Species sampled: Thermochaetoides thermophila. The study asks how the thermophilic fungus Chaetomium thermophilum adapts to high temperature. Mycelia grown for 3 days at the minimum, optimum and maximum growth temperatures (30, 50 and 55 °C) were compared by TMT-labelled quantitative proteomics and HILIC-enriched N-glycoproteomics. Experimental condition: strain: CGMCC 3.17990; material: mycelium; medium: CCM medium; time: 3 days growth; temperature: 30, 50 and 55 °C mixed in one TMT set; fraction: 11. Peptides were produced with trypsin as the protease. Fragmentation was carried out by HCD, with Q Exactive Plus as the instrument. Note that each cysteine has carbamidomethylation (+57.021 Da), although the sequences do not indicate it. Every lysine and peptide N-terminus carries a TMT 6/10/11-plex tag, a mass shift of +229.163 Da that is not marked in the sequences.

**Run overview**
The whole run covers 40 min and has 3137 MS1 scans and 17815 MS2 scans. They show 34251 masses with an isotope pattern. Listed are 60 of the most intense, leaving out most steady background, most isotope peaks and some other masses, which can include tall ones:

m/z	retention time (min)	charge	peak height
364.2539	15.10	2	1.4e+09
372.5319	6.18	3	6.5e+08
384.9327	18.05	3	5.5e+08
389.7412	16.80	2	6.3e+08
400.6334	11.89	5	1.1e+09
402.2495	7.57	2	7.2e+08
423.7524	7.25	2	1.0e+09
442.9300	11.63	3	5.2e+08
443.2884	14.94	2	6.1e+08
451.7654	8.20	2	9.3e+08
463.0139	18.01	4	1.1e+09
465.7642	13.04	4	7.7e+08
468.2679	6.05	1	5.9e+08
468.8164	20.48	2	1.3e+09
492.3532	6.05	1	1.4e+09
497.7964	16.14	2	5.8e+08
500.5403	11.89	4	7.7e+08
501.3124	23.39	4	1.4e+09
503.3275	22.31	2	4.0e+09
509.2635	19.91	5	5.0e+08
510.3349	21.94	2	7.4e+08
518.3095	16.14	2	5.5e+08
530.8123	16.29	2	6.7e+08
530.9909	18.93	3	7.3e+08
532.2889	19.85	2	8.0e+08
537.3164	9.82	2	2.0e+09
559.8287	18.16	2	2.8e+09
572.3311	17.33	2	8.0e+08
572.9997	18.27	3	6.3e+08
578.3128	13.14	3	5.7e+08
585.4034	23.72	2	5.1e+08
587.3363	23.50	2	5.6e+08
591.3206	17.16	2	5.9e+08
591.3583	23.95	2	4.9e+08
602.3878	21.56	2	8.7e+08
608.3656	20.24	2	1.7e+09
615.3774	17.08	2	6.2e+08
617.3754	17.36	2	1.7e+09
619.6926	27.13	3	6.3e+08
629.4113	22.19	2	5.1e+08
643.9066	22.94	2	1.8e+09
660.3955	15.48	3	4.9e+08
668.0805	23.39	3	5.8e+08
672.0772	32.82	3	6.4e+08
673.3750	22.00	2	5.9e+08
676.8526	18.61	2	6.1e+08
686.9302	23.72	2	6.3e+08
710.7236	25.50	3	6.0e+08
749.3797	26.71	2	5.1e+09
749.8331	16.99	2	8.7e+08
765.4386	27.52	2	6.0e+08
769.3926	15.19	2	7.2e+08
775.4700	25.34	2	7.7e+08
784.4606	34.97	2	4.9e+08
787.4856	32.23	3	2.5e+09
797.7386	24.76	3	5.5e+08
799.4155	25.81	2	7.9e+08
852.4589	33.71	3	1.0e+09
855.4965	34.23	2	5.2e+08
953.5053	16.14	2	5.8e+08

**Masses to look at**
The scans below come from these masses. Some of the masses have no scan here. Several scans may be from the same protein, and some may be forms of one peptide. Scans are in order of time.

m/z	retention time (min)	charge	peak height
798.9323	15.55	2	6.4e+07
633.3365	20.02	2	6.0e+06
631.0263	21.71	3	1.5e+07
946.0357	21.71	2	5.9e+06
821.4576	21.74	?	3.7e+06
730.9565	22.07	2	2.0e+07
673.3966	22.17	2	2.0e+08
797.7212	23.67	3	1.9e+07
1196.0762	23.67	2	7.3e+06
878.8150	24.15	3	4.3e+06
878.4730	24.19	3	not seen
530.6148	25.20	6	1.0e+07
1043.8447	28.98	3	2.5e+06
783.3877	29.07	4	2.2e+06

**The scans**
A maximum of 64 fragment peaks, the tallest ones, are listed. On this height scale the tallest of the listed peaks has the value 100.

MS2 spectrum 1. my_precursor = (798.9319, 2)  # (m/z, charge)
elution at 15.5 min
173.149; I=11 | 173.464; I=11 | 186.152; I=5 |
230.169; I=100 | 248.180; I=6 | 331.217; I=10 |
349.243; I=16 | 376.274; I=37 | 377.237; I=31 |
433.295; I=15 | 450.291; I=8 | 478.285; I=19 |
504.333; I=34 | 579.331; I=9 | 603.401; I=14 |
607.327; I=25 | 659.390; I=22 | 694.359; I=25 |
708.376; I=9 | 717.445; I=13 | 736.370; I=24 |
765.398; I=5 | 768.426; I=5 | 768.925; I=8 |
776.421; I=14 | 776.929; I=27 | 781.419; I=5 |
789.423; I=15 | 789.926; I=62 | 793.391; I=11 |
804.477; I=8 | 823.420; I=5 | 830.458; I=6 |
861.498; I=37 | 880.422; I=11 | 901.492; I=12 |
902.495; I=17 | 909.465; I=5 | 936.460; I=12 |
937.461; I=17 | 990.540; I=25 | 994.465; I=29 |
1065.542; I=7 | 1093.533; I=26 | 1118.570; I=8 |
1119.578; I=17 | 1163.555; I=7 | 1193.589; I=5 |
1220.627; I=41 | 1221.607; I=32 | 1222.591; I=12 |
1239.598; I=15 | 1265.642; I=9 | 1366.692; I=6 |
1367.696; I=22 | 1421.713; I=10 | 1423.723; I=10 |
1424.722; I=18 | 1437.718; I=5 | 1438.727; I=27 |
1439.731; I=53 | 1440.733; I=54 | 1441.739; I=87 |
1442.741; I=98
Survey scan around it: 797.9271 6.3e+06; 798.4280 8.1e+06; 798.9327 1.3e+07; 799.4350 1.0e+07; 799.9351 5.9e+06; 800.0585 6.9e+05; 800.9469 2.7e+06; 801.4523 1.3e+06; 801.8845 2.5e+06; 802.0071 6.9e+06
Plausible peptides:
  FTEEGSNVQK	very high, 99%
Source protein: L-lactate dehydrogenase (cytochrome) (CTHT_0032370, G0S561, Chaetomium thermophilum)
Fragment assignments: 376.274: y1 +K, 504.333: y2 +Q, 603.401: y3 +V, 717.445: y4 +N, 804.477: y5 +S, 861.498: y6 +G, 990.540: y7 +E, 1119.578: y8 +E, 1220.627: y9 +T, 377.237: b1 +F, 478.285: b2 +T, 607.327: b3 +E, 736.370: b4 +E, 793.391: b5 +G, 880.422: b6 +S, 994.465: b7 +N, 1093.533: b8 +V, 349.243: a1, 450.291: a2, 579.331: a3, 708.376: a4, 765.398: a5, 1065.542: a8, 789.926: precursor-H2O^2, 230.169: cleaved tag

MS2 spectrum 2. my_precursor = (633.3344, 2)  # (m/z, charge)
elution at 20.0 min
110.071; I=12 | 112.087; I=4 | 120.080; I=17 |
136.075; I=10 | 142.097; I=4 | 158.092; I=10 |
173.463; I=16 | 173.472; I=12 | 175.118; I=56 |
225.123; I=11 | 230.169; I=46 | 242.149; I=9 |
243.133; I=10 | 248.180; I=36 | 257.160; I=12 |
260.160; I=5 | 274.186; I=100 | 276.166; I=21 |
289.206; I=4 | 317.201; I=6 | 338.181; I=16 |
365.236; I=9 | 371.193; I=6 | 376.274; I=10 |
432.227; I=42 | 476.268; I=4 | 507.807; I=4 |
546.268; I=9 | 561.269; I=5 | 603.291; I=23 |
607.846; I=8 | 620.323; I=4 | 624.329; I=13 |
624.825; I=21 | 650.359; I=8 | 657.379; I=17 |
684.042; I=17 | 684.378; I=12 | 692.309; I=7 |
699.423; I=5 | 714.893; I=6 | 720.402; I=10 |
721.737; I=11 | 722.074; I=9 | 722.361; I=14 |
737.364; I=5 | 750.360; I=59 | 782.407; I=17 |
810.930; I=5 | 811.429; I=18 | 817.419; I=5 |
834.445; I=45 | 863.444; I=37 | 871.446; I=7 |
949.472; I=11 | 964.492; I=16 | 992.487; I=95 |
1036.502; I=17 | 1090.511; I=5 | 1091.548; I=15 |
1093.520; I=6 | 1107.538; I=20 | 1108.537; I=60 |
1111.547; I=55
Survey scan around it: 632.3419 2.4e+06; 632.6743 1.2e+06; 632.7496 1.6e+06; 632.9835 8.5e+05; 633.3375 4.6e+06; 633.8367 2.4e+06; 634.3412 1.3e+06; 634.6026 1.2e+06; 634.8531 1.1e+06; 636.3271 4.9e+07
Plausible peptides:
  SDNGFLEVR	very high, 99%
Source protein: Nucleoporin POM152 (POM152, G0SB44, Chaetomium thermophilum)
Fragment assignments: 175.118: y1 +R, 274.186: y2 +V, 720.402: y6, 834.445: y7 +N, 949.472: y8 +D, 317.201: b1 +S, 432.227: b2 +D, 546.268: b3 +N, 603.291: b4 +G, 750.360: b5 +F, 863.444: b6 +L, 992.487: b7 +E, 1091.548: b8 +V, 158.092: y1-NH3, 257.160: y2-NH3, 817.419: y7-NH3, 289.206: a1, 722.361: a5, 964.492: a7, 624.329: precursor-H2O^2, 624.825: precursor-NH3^2, 225.123: internal LE-H2O, 243.133: internal LE, 112.087: imm R-NH3, 120.080: imm F, 230.169: cleaved tag

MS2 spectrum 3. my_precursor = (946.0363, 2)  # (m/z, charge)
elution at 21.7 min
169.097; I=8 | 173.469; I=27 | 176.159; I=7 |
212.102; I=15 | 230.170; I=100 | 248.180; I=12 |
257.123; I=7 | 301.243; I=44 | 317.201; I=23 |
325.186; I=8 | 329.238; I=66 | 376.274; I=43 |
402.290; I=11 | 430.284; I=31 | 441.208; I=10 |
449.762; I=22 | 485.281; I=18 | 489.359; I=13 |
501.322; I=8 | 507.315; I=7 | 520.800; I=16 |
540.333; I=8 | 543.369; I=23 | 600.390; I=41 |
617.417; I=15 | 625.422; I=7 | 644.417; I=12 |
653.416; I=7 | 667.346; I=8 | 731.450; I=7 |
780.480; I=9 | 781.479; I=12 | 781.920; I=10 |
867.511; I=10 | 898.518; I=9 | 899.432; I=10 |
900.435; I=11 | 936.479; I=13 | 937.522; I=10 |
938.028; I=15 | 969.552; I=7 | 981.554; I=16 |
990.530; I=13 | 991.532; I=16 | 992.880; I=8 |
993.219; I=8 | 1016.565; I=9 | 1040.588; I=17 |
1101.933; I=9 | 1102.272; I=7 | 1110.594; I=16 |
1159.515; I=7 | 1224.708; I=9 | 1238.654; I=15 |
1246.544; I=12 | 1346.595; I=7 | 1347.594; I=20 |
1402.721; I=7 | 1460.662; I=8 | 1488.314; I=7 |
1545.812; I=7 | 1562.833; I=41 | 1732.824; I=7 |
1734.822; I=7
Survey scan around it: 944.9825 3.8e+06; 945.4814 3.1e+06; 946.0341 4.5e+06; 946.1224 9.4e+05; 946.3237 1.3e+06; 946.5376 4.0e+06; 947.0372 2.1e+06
Plausible peptides:
  VPNIQENSYQIK	very high, 99%
Source protein: Nucleoporin POM152 (POM152, G0SB44, Chaetomium thermophilum)
Fragment assignments: 376.274: y1 +K, 489.359: y2 +I, 617.417: y3 +Q, 780.480: y4 +Y, 867.511: y5 +S, 981.554: y6 +N, 1110.594: y7 +E, 1238.654: y8 +Q, 1562.833: y11 +PNI, 781.920: y11^2, 329.238: b1 +V, 540.333: b3 +PN, 653.416: b4 +I, 781.479: b5 +Q, 1402.721: b10, 600.390: y3-NH3, 1545.812: y11-NH3, 301.243: a1, 625.422: a4, 937.522: precursor-NH3^2, 325.186: internal PNI, 230.170: cleaved tag, 938.028: precursor-NH3^2 13C
Probably co-isolated: SIITSSGDMTCMK (2+, m/z 944.98): 430.284: b2, 507.315: y2, 543.369: b3, 644.417: b4, 667.346: y3, 731.450: b5, 899.432: y5, 990.530: b8, 1346.595: y10

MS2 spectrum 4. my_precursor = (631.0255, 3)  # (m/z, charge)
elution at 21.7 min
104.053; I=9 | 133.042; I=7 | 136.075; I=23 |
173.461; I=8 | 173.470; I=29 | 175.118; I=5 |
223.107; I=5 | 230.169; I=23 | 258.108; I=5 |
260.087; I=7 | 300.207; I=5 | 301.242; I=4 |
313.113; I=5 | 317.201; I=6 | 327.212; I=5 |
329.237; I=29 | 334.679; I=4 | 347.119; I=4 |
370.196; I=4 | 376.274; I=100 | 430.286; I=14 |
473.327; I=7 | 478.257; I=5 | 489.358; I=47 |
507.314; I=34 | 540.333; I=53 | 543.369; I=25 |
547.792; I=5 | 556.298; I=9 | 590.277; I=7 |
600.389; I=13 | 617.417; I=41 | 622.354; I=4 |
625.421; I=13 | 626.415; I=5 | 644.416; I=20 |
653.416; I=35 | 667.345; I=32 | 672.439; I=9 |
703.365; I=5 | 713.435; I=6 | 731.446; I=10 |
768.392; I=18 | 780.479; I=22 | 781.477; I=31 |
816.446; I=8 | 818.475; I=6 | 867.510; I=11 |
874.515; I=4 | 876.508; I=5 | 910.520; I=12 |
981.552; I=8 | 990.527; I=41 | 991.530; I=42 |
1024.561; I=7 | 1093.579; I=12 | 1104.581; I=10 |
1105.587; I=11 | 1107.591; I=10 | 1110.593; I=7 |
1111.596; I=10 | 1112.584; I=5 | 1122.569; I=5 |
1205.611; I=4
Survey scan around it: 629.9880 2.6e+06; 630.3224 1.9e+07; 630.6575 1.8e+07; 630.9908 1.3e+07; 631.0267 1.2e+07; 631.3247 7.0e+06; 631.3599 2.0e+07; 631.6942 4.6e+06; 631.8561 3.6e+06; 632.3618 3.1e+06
The same neutral mass as scan 3, in a different charge state and at about the same time. Shared peaks include scan 3's b5, y1, y2, y3, y4, y5, y6 and y7.
Plausible peptides:
  VPNIQENSYQIK	very high, 99%
Source protein: Nucleoporin POM152 (POM152, G0SB44, Chaetomium thermophilum)
Fragment assignments: 376.274: y1 +K, 489.358: y2 +I, 617.417: y3 +Q, 780.479: y4 +Y, 867.510: y5 +S, 981.552: y6 +N, 1110.593: y7 +E, 329.237: b1 +V, 540.333: b3 +PN, 653.416: b4 +I, 781.477: b5 +Q, 910.520: b6 +E, 1024.561: b7 +N, 1111.596: b8 +S, 600.389: y3-NH3, 1093.579: b8-H2O, 301.242: a1, 625.421: a4, 258.108: internal QE, 136.075: imm Y, 230.169: cleaved tag
Probably co-isolated: SIITSSGDMTCMK (3+, m/z 630.32): 430.286: b2, 507.314: y2, 543.369: b3, 644.416: b4, 667.345: y3, 731.446: b5, 768.392: y4, 818.475: b6, 990.527: b8

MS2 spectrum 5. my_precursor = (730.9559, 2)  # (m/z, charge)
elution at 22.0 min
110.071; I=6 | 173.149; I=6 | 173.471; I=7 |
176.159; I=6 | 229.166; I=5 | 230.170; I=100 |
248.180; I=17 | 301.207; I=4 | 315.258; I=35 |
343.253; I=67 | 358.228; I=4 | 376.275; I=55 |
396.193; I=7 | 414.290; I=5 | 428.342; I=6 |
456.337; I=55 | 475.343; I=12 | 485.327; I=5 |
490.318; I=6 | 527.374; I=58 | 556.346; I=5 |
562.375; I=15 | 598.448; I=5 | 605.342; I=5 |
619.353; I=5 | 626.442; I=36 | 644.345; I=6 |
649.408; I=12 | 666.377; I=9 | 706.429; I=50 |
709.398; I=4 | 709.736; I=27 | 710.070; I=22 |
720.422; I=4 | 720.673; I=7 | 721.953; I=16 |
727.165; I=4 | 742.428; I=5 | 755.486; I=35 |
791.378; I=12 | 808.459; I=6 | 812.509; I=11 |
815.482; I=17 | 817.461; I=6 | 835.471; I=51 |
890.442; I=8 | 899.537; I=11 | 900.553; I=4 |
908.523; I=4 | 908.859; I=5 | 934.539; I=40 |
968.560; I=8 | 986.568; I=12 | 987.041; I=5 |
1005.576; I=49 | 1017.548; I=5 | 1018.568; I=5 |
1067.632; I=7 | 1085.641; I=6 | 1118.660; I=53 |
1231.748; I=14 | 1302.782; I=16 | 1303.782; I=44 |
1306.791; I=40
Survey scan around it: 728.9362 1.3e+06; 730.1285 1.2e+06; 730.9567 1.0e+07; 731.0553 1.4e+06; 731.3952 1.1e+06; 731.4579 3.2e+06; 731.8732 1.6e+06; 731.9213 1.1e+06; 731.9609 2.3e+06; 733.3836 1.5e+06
Plausible peptides:
  ILAVEGSSVK	very high, 99%
Source protein: Nucleoporin POM152 (POM152, G0SB44, Chaetomium thermophilum)
Fragment assignments: 376.275: y1 +K, 475.343: y2 +V, 562.375: y3 +S, 649.408: y4 +S, 706.429: y5 +G, 835.471: y6 +E, 934.539: y7 +V, 1005.576: y8 +A, 1118.660: y9 +L, 343.253: b1 +I, 456.337: b2 +L, 527.374: b3 +A, 626.442: b4 +V, 755.486: b5 +E, 812.509: b6 +G, 899.537: b7 +S, 986.568: b8 +S, 1085.641: b9 +V, 817.461: y6-H2O, 968.560: b8-H2O, 1067.632: b9-H2O, 315.258: a1, 428.342: a2, 598.448: a4, 721.953: precursor-H2O^2, 230.170: cleaved tag

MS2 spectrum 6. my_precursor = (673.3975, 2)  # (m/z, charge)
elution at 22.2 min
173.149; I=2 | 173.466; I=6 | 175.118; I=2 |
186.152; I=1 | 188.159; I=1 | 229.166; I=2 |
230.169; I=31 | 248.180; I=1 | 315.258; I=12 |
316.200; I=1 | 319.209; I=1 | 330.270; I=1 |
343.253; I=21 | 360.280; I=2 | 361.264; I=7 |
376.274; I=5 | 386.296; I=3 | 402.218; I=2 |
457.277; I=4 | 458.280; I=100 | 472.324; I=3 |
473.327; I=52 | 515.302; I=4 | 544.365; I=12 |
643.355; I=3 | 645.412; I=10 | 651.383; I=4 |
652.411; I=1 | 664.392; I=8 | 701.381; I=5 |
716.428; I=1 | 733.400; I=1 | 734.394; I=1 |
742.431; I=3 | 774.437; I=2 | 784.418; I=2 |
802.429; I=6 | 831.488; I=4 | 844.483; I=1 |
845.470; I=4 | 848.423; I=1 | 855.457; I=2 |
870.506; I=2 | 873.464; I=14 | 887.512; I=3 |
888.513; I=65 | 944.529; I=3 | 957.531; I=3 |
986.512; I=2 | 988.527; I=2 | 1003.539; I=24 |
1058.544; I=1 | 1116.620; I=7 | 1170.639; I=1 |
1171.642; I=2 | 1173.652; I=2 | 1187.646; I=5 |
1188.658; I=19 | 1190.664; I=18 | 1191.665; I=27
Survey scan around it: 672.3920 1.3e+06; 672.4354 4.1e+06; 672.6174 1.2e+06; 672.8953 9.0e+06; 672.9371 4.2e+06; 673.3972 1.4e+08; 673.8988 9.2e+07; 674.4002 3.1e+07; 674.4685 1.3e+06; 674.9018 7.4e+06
Plausible peptides:
  LTGEGWPK	low, 50%
Fragment assignments: 376.274: y1 +K, 473.327: y2 +P, 716.428: y4 +GW, 845.470: y5 +E, 1003.539: y7 +TG, 343.253: b1 +L, 873.464: b6, 986.512: y7-NH3, 855.457: b6-H2O, 315.258: a1, 664.392: precursor-H2O^2, 230.169: cleaved tag
Probably co-isolated: GDVAAVVGCIR (2+, m/z 673.38): 175.118: y1, 402.218: b2, 643.355: b5, 742.431: b6, 944.529: y9, 1058.544: b9

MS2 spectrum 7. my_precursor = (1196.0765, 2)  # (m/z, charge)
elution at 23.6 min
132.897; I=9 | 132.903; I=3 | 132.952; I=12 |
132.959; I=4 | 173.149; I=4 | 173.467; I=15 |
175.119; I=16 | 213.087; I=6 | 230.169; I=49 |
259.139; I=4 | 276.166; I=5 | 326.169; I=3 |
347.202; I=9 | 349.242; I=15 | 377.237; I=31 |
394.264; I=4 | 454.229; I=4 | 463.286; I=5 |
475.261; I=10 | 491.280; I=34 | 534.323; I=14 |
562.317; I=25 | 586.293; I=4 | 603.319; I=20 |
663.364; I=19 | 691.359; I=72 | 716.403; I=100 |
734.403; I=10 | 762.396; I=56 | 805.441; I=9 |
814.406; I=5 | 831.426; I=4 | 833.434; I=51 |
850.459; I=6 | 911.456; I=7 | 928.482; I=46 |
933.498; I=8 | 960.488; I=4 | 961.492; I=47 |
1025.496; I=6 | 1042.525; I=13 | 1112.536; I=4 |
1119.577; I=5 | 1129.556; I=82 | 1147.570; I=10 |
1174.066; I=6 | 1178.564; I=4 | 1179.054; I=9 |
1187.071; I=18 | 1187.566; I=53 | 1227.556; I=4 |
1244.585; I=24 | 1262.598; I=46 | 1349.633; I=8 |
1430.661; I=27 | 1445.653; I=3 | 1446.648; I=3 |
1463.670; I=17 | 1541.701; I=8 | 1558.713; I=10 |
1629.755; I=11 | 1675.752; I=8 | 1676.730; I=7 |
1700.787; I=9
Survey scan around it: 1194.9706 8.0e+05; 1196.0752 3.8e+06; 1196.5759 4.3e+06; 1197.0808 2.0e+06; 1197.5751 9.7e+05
Plausible peptides:
  FNAEAAQWDSNPDIQQATR	very high, 99%
Source protein: S-adenosyl-L-methionine-dependent methyltransferase (CTHT_0037410, G0S7Y2, Chaetomium thermophilum)
Fragment assignments: 175.119: y1 +R, 276.166: y2 +T, 347.202: y3 +A, 475.261: y4 +Q, 603.319: y5 +Q, 716.403: y6 +I, 831.426: y7 +D, 928.482: y8 +P, 1042.525: y9 +N, 1129.556: y10 +S, 1244.585: y11 +D, 1430.661: y12 +W, 1558.713: y13 +Q, 1629.755: y14 +A, 1700.787: y15 +A, 377.237: b1 +F, 491.280: b2 +N, 562.317: b3 +A, 691.359: b4 +E, 762.396: b5 +A, 833.434: b6 +A, 961.492: b7 +Q, 1147.570: b8 +W, 1262.598: b9 +D, 1349.633: b10 +S, 1463.670: b11 +N, 1675.752: b13 +PD, 259.139: y2-NH3, 586.293: y5-NH3, 814.406: y7-NH3, 911.456: y8-NH3, 1025.496: y9-NH3, 1112.536: y10-NH3, 1227.556: y11-NH3, 1541.701: y13-NH3, 1445.653: b11-H2O, 1446.648: b11-NH3, 349.242: a1, 463.286: a2, 534.323: a3, 663.364: a4, 734.403: a5, 805.441: a6, 933.498: a7, 1119.577: a8, 1187.071: precursor-H2O^2, 1187.566: precursor-NH3^2, 213.087: internal PD, 326.169: internal PDI, 454.229: internal PDIQ, 230.169: cleaved tag

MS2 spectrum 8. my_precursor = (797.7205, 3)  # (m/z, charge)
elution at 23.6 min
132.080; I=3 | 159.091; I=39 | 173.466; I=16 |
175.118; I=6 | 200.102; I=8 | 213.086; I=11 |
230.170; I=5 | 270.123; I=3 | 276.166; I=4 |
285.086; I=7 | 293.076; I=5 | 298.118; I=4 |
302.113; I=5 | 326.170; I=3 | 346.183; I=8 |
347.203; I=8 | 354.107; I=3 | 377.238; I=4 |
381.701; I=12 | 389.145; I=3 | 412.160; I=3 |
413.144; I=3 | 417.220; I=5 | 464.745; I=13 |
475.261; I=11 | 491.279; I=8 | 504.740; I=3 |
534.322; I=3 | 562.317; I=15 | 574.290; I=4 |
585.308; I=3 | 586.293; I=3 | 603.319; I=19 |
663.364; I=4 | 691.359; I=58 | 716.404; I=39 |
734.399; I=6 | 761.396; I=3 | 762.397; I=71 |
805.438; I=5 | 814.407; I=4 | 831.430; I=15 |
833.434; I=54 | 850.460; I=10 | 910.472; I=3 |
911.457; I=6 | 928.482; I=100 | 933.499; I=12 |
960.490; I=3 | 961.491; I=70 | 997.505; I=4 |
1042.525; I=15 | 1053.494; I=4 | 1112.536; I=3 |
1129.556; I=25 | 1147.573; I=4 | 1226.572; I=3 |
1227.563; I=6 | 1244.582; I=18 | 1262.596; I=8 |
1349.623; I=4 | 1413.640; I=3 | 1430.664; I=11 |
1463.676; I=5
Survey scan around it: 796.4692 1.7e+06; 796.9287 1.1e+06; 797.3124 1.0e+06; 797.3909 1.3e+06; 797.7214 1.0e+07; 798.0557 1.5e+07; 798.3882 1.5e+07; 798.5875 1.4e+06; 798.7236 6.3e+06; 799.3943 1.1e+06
The same neutral mass as scan 7, at another charge and at about the same time. Shared peaks include that scan's y5, y6, y7, y8, y9, y10, y11 and y12.
Plausible peptides:
  FNAEAAQWDSNPDIQQATR	very high, 99%
Source protein: S-adenosyl-L-methionine-dependent methyltransferase (CTHT_0037410, G0S7Y2, Chaetomium thermophilum)
Fragment assignments: 175.118: y1 +R, 276.166: y2 +T, 347.203: y3 +A, 475.261: y4 +Q, 603.319: y5 +Q, 716.404: y6 +I, 831.430: y7 +D, 928.482: y8 +P, 464.745: y8^2, 1042.525: y9 +N, 1129.556: y10 +S, 1244.582: y11 +D, 1430.664: y12 +W, 377.238: b1 +F, 491.279: b2 +N, 562.317: b3 +A, 691.359: b4 +E, 762.397: b5 +A, 833.434: b6 +A, 961.491: b7 +Q, 1147.573: b8 +W, 1262.596: b9 +D, 1349.623: b10 +S, 1463.676: b11 +N, 585.308: y5-H2O, 586.293: y5-NH3, 814.407: y7-NH3, 910.472: y8-H2O, 911.457: y8-NH3, 1112.536: y10-NH3, 1226.572: y11-H2O, 1227.563: y11-NH3, 1413.640: y12-NH3, 534.322: a3, 663.364: a4, 734.399: a5, 805.438: a6, 933.499: a7, 200.102: internal AQ, 213.086: internal PD, 302.113: internal WD, 326.170: internal PDI, 389.145: internal WDS, 159.091: imm W, 230.170: cleaved tag

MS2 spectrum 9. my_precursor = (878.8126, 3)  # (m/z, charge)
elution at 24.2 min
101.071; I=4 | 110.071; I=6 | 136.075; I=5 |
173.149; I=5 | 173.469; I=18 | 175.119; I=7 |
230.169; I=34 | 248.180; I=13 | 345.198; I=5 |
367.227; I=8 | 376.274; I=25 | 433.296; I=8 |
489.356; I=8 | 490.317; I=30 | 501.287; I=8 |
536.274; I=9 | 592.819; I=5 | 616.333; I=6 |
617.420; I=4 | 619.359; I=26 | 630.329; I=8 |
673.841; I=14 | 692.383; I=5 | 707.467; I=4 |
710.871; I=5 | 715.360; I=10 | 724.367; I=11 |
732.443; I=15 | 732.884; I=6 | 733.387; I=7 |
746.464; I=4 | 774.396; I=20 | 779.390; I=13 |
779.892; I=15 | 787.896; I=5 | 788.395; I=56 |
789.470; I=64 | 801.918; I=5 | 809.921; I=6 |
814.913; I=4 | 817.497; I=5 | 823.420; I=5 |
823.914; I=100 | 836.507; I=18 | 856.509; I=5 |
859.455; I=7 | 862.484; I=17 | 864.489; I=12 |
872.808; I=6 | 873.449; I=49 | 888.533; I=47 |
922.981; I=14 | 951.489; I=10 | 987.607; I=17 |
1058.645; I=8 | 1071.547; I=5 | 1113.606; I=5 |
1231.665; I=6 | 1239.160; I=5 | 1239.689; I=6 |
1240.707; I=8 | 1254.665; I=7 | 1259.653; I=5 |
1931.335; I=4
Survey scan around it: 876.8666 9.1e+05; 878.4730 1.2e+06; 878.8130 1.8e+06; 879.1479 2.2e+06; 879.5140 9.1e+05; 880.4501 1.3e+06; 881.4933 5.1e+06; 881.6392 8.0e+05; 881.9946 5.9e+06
Plausible peptides:
  DKYCSFSTQAVVGLEGGK picked at isotope +1	very high, 99%
Source protein: Nucleoporin POM152 (POM152, G0SB44, Chaetomium thermophilum)
Fragment assignments: 376.274: y1 +K, 433.296: y2 +G, 490.317: y3 +G, 619.359: y4 +E, 732.443: y5 +L, 789.470: y6 +G, 888.533: y7 +V, 987.607: y8 +V, 1058.645: y9 +A, 345.198: b1 +D, 1259.653: b6, 630.329: b6^2, 673.841: b7^2 +S, 724.367: b8^2 +T, 788.395: b9^2 +Q, 823.914: b10^2 +A, 873.449: b11^2 +V, 922.981: b12^2 +V, 951.489: b13^2 +G, 715.360: b8-H2O^2, 779.390: b9-H2O^2, 814.913: b10-H2O^2, 872.808: precursor-NH3^3, 101.071: imm Q, 136.075: imm Y, 230.169: cleaved tag, 779.892: b9-H2O^2 13C

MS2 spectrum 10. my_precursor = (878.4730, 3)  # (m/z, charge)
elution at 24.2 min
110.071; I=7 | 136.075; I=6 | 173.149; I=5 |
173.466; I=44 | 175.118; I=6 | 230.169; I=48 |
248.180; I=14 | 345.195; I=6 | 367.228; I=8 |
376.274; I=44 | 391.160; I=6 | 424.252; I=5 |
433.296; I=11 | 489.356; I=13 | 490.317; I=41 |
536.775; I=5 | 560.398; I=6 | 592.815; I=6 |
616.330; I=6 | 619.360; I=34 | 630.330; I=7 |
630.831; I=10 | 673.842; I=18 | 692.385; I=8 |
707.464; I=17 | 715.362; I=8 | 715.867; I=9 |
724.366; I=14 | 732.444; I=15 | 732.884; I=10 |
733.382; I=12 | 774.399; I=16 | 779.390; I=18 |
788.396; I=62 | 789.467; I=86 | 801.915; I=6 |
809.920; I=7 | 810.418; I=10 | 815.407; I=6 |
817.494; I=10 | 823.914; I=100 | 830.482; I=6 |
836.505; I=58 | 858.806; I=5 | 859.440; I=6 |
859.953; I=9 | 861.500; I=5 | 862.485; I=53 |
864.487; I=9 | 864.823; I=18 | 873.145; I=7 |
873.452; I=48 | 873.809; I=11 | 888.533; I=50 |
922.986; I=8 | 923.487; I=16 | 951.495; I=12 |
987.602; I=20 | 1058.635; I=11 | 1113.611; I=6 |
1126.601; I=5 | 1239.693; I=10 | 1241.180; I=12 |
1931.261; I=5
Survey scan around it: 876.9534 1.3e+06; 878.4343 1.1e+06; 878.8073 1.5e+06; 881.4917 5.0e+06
Plausible peptides:
  DKYCSFSTQAVVGLEGGK	very high, 99%
Source protein: Nucleoporin POM152 (POM152, G0SB44, Chaetomium thermophilum)
Fragment assignments: 376.274: y1 +K, 433.296: y2 +G, 490.317: y3 +G, 619.360: y4 +E, 732.444: y5 +L, 789.467: y6 +G, 888.533: y7 +V, 987.602: y8 +V, 1058.635: y9 +A, 345.195: b1 +D, 630.330: b6^2, 673.842: b7^2 +S, 724.366: b8^2 +T, 788.396: b9^2 +Q, 823.914: b10^2 +A, 873.452: b11^2 +V, 922.986: b12^2 +V, 951.495: b13^2 +G, 424.252: b3-H2O^2, 715.362: b8-H2O^2, 779.390: b9-H2O^2, 815.407: b10-NH3^2, 136.075: imm Y, 230.169: cleaved tag, 630.831: b6^2 13C, 715.867: b8-H2O^2 13C, 923.487: b12^2 13C

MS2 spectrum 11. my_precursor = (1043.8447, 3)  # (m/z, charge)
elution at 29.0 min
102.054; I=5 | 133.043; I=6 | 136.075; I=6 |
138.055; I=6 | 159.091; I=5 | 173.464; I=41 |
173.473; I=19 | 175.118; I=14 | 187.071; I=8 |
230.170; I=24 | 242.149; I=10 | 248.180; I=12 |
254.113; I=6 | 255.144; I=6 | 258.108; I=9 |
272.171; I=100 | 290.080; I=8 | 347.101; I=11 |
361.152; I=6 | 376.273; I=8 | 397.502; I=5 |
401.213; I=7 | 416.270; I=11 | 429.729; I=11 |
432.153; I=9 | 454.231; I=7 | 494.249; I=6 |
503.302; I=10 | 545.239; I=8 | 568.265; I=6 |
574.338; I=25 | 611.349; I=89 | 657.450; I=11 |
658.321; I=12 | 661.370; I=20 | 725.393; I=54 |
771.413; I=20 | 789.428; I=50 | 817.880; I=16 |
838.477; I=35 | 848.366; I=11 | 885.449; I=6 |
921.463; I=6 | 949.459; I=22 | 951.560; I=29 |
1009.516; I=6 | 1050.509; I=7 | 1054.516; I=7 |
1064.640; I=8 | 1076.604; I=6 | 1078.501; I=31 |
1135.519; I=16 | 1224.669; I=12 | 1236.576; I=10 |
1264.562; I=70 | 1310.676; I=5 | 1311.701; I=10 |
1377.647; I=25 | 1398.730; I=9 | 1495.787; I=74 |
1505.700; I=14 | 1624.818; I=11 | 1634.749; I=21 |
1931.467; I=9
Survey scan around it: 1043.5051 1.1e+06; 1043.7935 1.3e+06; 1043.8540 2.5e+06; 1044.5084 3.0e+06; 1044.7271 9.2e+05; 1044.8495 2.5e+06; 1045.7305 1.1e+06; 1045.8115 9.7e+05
Plausible peptides:
  SVSASQCEGEIQEPSSCLLLNPLEPR	very high, 99%
Source protein: Nucleoporin POM152 (POM152, G0SB44, Chaetomium thermophilum)
Fragment assignments: 175.118: y1 +R, 272.171: y2 +P, 401.213: y3 +E, 611.349: y5 +PL, 725.393: y6 +N, 838.477: y7 +L, 951.560: y8 +L, 1064.640: y9 +L, 1224.669: y10 +C, 1311.701: y11 +S, 1398.730: y12 +S, 1495.787: y13 +P, 1624.818: y14 +E, 416.270: b2 +SV, 503.302: b3 +S, 574.338: b4 +A, 661.370: b5 +S, 789.428: b6 +Q, 949.459: b7 +C, 1078.501: b8 +E, 1135.519: b9 +G, 1264.562: b10 +E, 1377.647: b11 +I, 1505.700: b12 +Q, 1634.749: b13 +E, 255.144: y2-NH3, 771.413: b6-H2O, 921.463: a7, 1050.509: a8, 1236.576: a10, 187.071: internal EG, 242.149: internal IQ, 258.108: internal QE, 290.080: internal CE, 347.101: internal CEG, 361.152: internal SCL, 432.153: internal PSSC, 454.231: internal NPLE, 545.239: internal PSSCL, 658.321: internal PSSCLL, 102.054: imm E, 133.043: imm C(cam), 230.170: cleaved tag

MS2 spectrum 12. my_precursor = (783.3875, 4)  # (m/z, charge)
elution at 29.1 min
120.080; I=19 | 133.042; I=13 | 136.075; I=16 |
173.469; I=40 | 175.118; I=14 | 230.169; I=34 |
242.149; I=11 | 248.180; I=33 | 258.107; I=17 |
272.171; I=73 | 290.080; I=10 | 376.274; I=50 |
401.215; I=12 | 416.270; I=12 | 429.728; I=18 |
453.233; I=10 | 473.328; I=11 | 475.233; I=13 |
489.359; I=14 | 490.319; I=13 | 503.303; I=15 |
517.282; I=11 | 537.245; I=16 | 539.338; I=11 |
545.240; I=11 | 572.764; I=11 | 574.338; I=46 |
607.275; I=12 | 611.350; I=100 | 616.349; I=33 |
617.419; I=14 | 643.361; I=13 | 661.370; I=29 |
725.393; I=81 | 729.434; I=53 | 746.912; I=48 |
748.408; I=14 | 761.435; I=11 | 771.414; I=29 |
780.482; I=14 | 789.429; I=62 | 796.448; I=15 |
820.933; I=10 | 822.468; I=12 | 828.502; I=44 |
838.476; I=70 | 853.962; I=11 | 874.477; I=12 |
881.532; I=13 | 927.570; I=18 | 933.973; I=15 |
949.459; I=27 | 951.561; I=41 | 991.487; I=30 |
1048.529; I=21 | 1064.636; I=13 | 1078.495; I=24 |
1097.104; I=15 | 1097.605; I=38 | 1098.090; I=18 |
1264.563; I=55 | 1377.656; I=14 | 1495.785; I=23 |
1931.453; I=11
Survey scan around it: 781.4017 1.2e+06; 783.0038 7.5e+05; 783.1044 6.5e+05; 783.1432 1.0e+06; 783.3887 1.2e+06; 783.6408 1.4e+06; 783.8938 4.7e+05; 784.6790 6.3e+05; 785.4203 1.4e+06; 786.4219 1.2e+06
Plausible peptides:
  SVSASQCEGEIQEPSSCLLLNPLEPR picked at isotope +1	high, 95%
Source protein: Nucleoporin POM152 (POM152, G0SB44, Chaetomium thermophilum)
Fragment assignments: 175.118: y1 +R, 272.171: y2 +P, 401.215: y3 +E, 611.350: y5 +PL, 725.393: y6 +N, 838.476: y7 +L, 951.561: y8 +L, 1064.636: y9 +L, 1495.785: y13, 416.270: b2 +SV, 503.303: b3 +S, 574.338: b4 +A, 661.370: b5 +S, 789.429: b6 +Q, 949.459: b7 +C, 1078.495: b8 +E, 1264.563: b10 +GE, 1377.656: b11 +I, 643.361: b5-H2O, 771.414: b6-H2O, 761.435: a6, 242.149: internal IQ, 258.107: internal QE, 290.080: internal CE, 545.240: internal PSSCL, 133.042: imm C(cam), 230.169: cleaved tag

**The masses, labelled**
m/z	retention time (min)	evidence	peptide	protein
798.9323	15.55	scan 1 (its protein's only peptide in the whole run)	FTEEGSNVQK	L-lactate dehydrogenase (cytochrome) (G0S561) (rests on one peptide)
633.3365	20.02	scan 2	SDNGFLEVR	POM152
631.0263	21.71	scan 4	VPNIQENSYQIK	POM152
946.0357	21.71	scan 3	VPNIQENSYQIK	POM152
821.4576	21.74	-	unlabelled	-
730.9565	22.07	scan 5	ILAVEGSSVK	POM152
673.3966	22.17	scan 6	LTGEGWPK (only a guess)	-
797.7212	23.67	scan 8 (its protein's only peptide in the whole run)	FNAEAAQWDSNPDIQQATR	S-adenosyl-L-methionine-dependent methyltransferase (G0S7Y2) (rests on one peptide)
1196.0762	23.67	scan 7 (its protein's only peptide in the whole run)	FNAEAAQWDSNPDIQQATR	S-adenosyl-L-methionine-dependent methyltransferase (G0S7Y2) (rests on one peptide)
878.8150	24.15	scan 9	DKYCSFSTQAVVGLEGGK picked at isotope +1	POM152
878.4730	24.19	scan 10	DKYCSFSTQAVVGLEGGK	POM152
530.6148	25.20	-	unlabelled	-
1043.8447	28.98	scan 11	SVSASQCEGEIQEPSSCLLLNPLEPR	POM152
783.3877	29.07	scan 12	SVSASQCEGEIQEPSSCLLLNPLEPR picked at isotope +1	POM152

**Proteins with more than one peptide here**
- Scans 2, 3, 4, 5, 9, 10, 11 and 12: 5 peptides of Nucleoporin POM152 (POM152, G0SB44, Chaetomium thermophilum). These scans cover residues 538-563, 710-721, 774-783, 818-826 and 1243-1260 of its 1270 residues.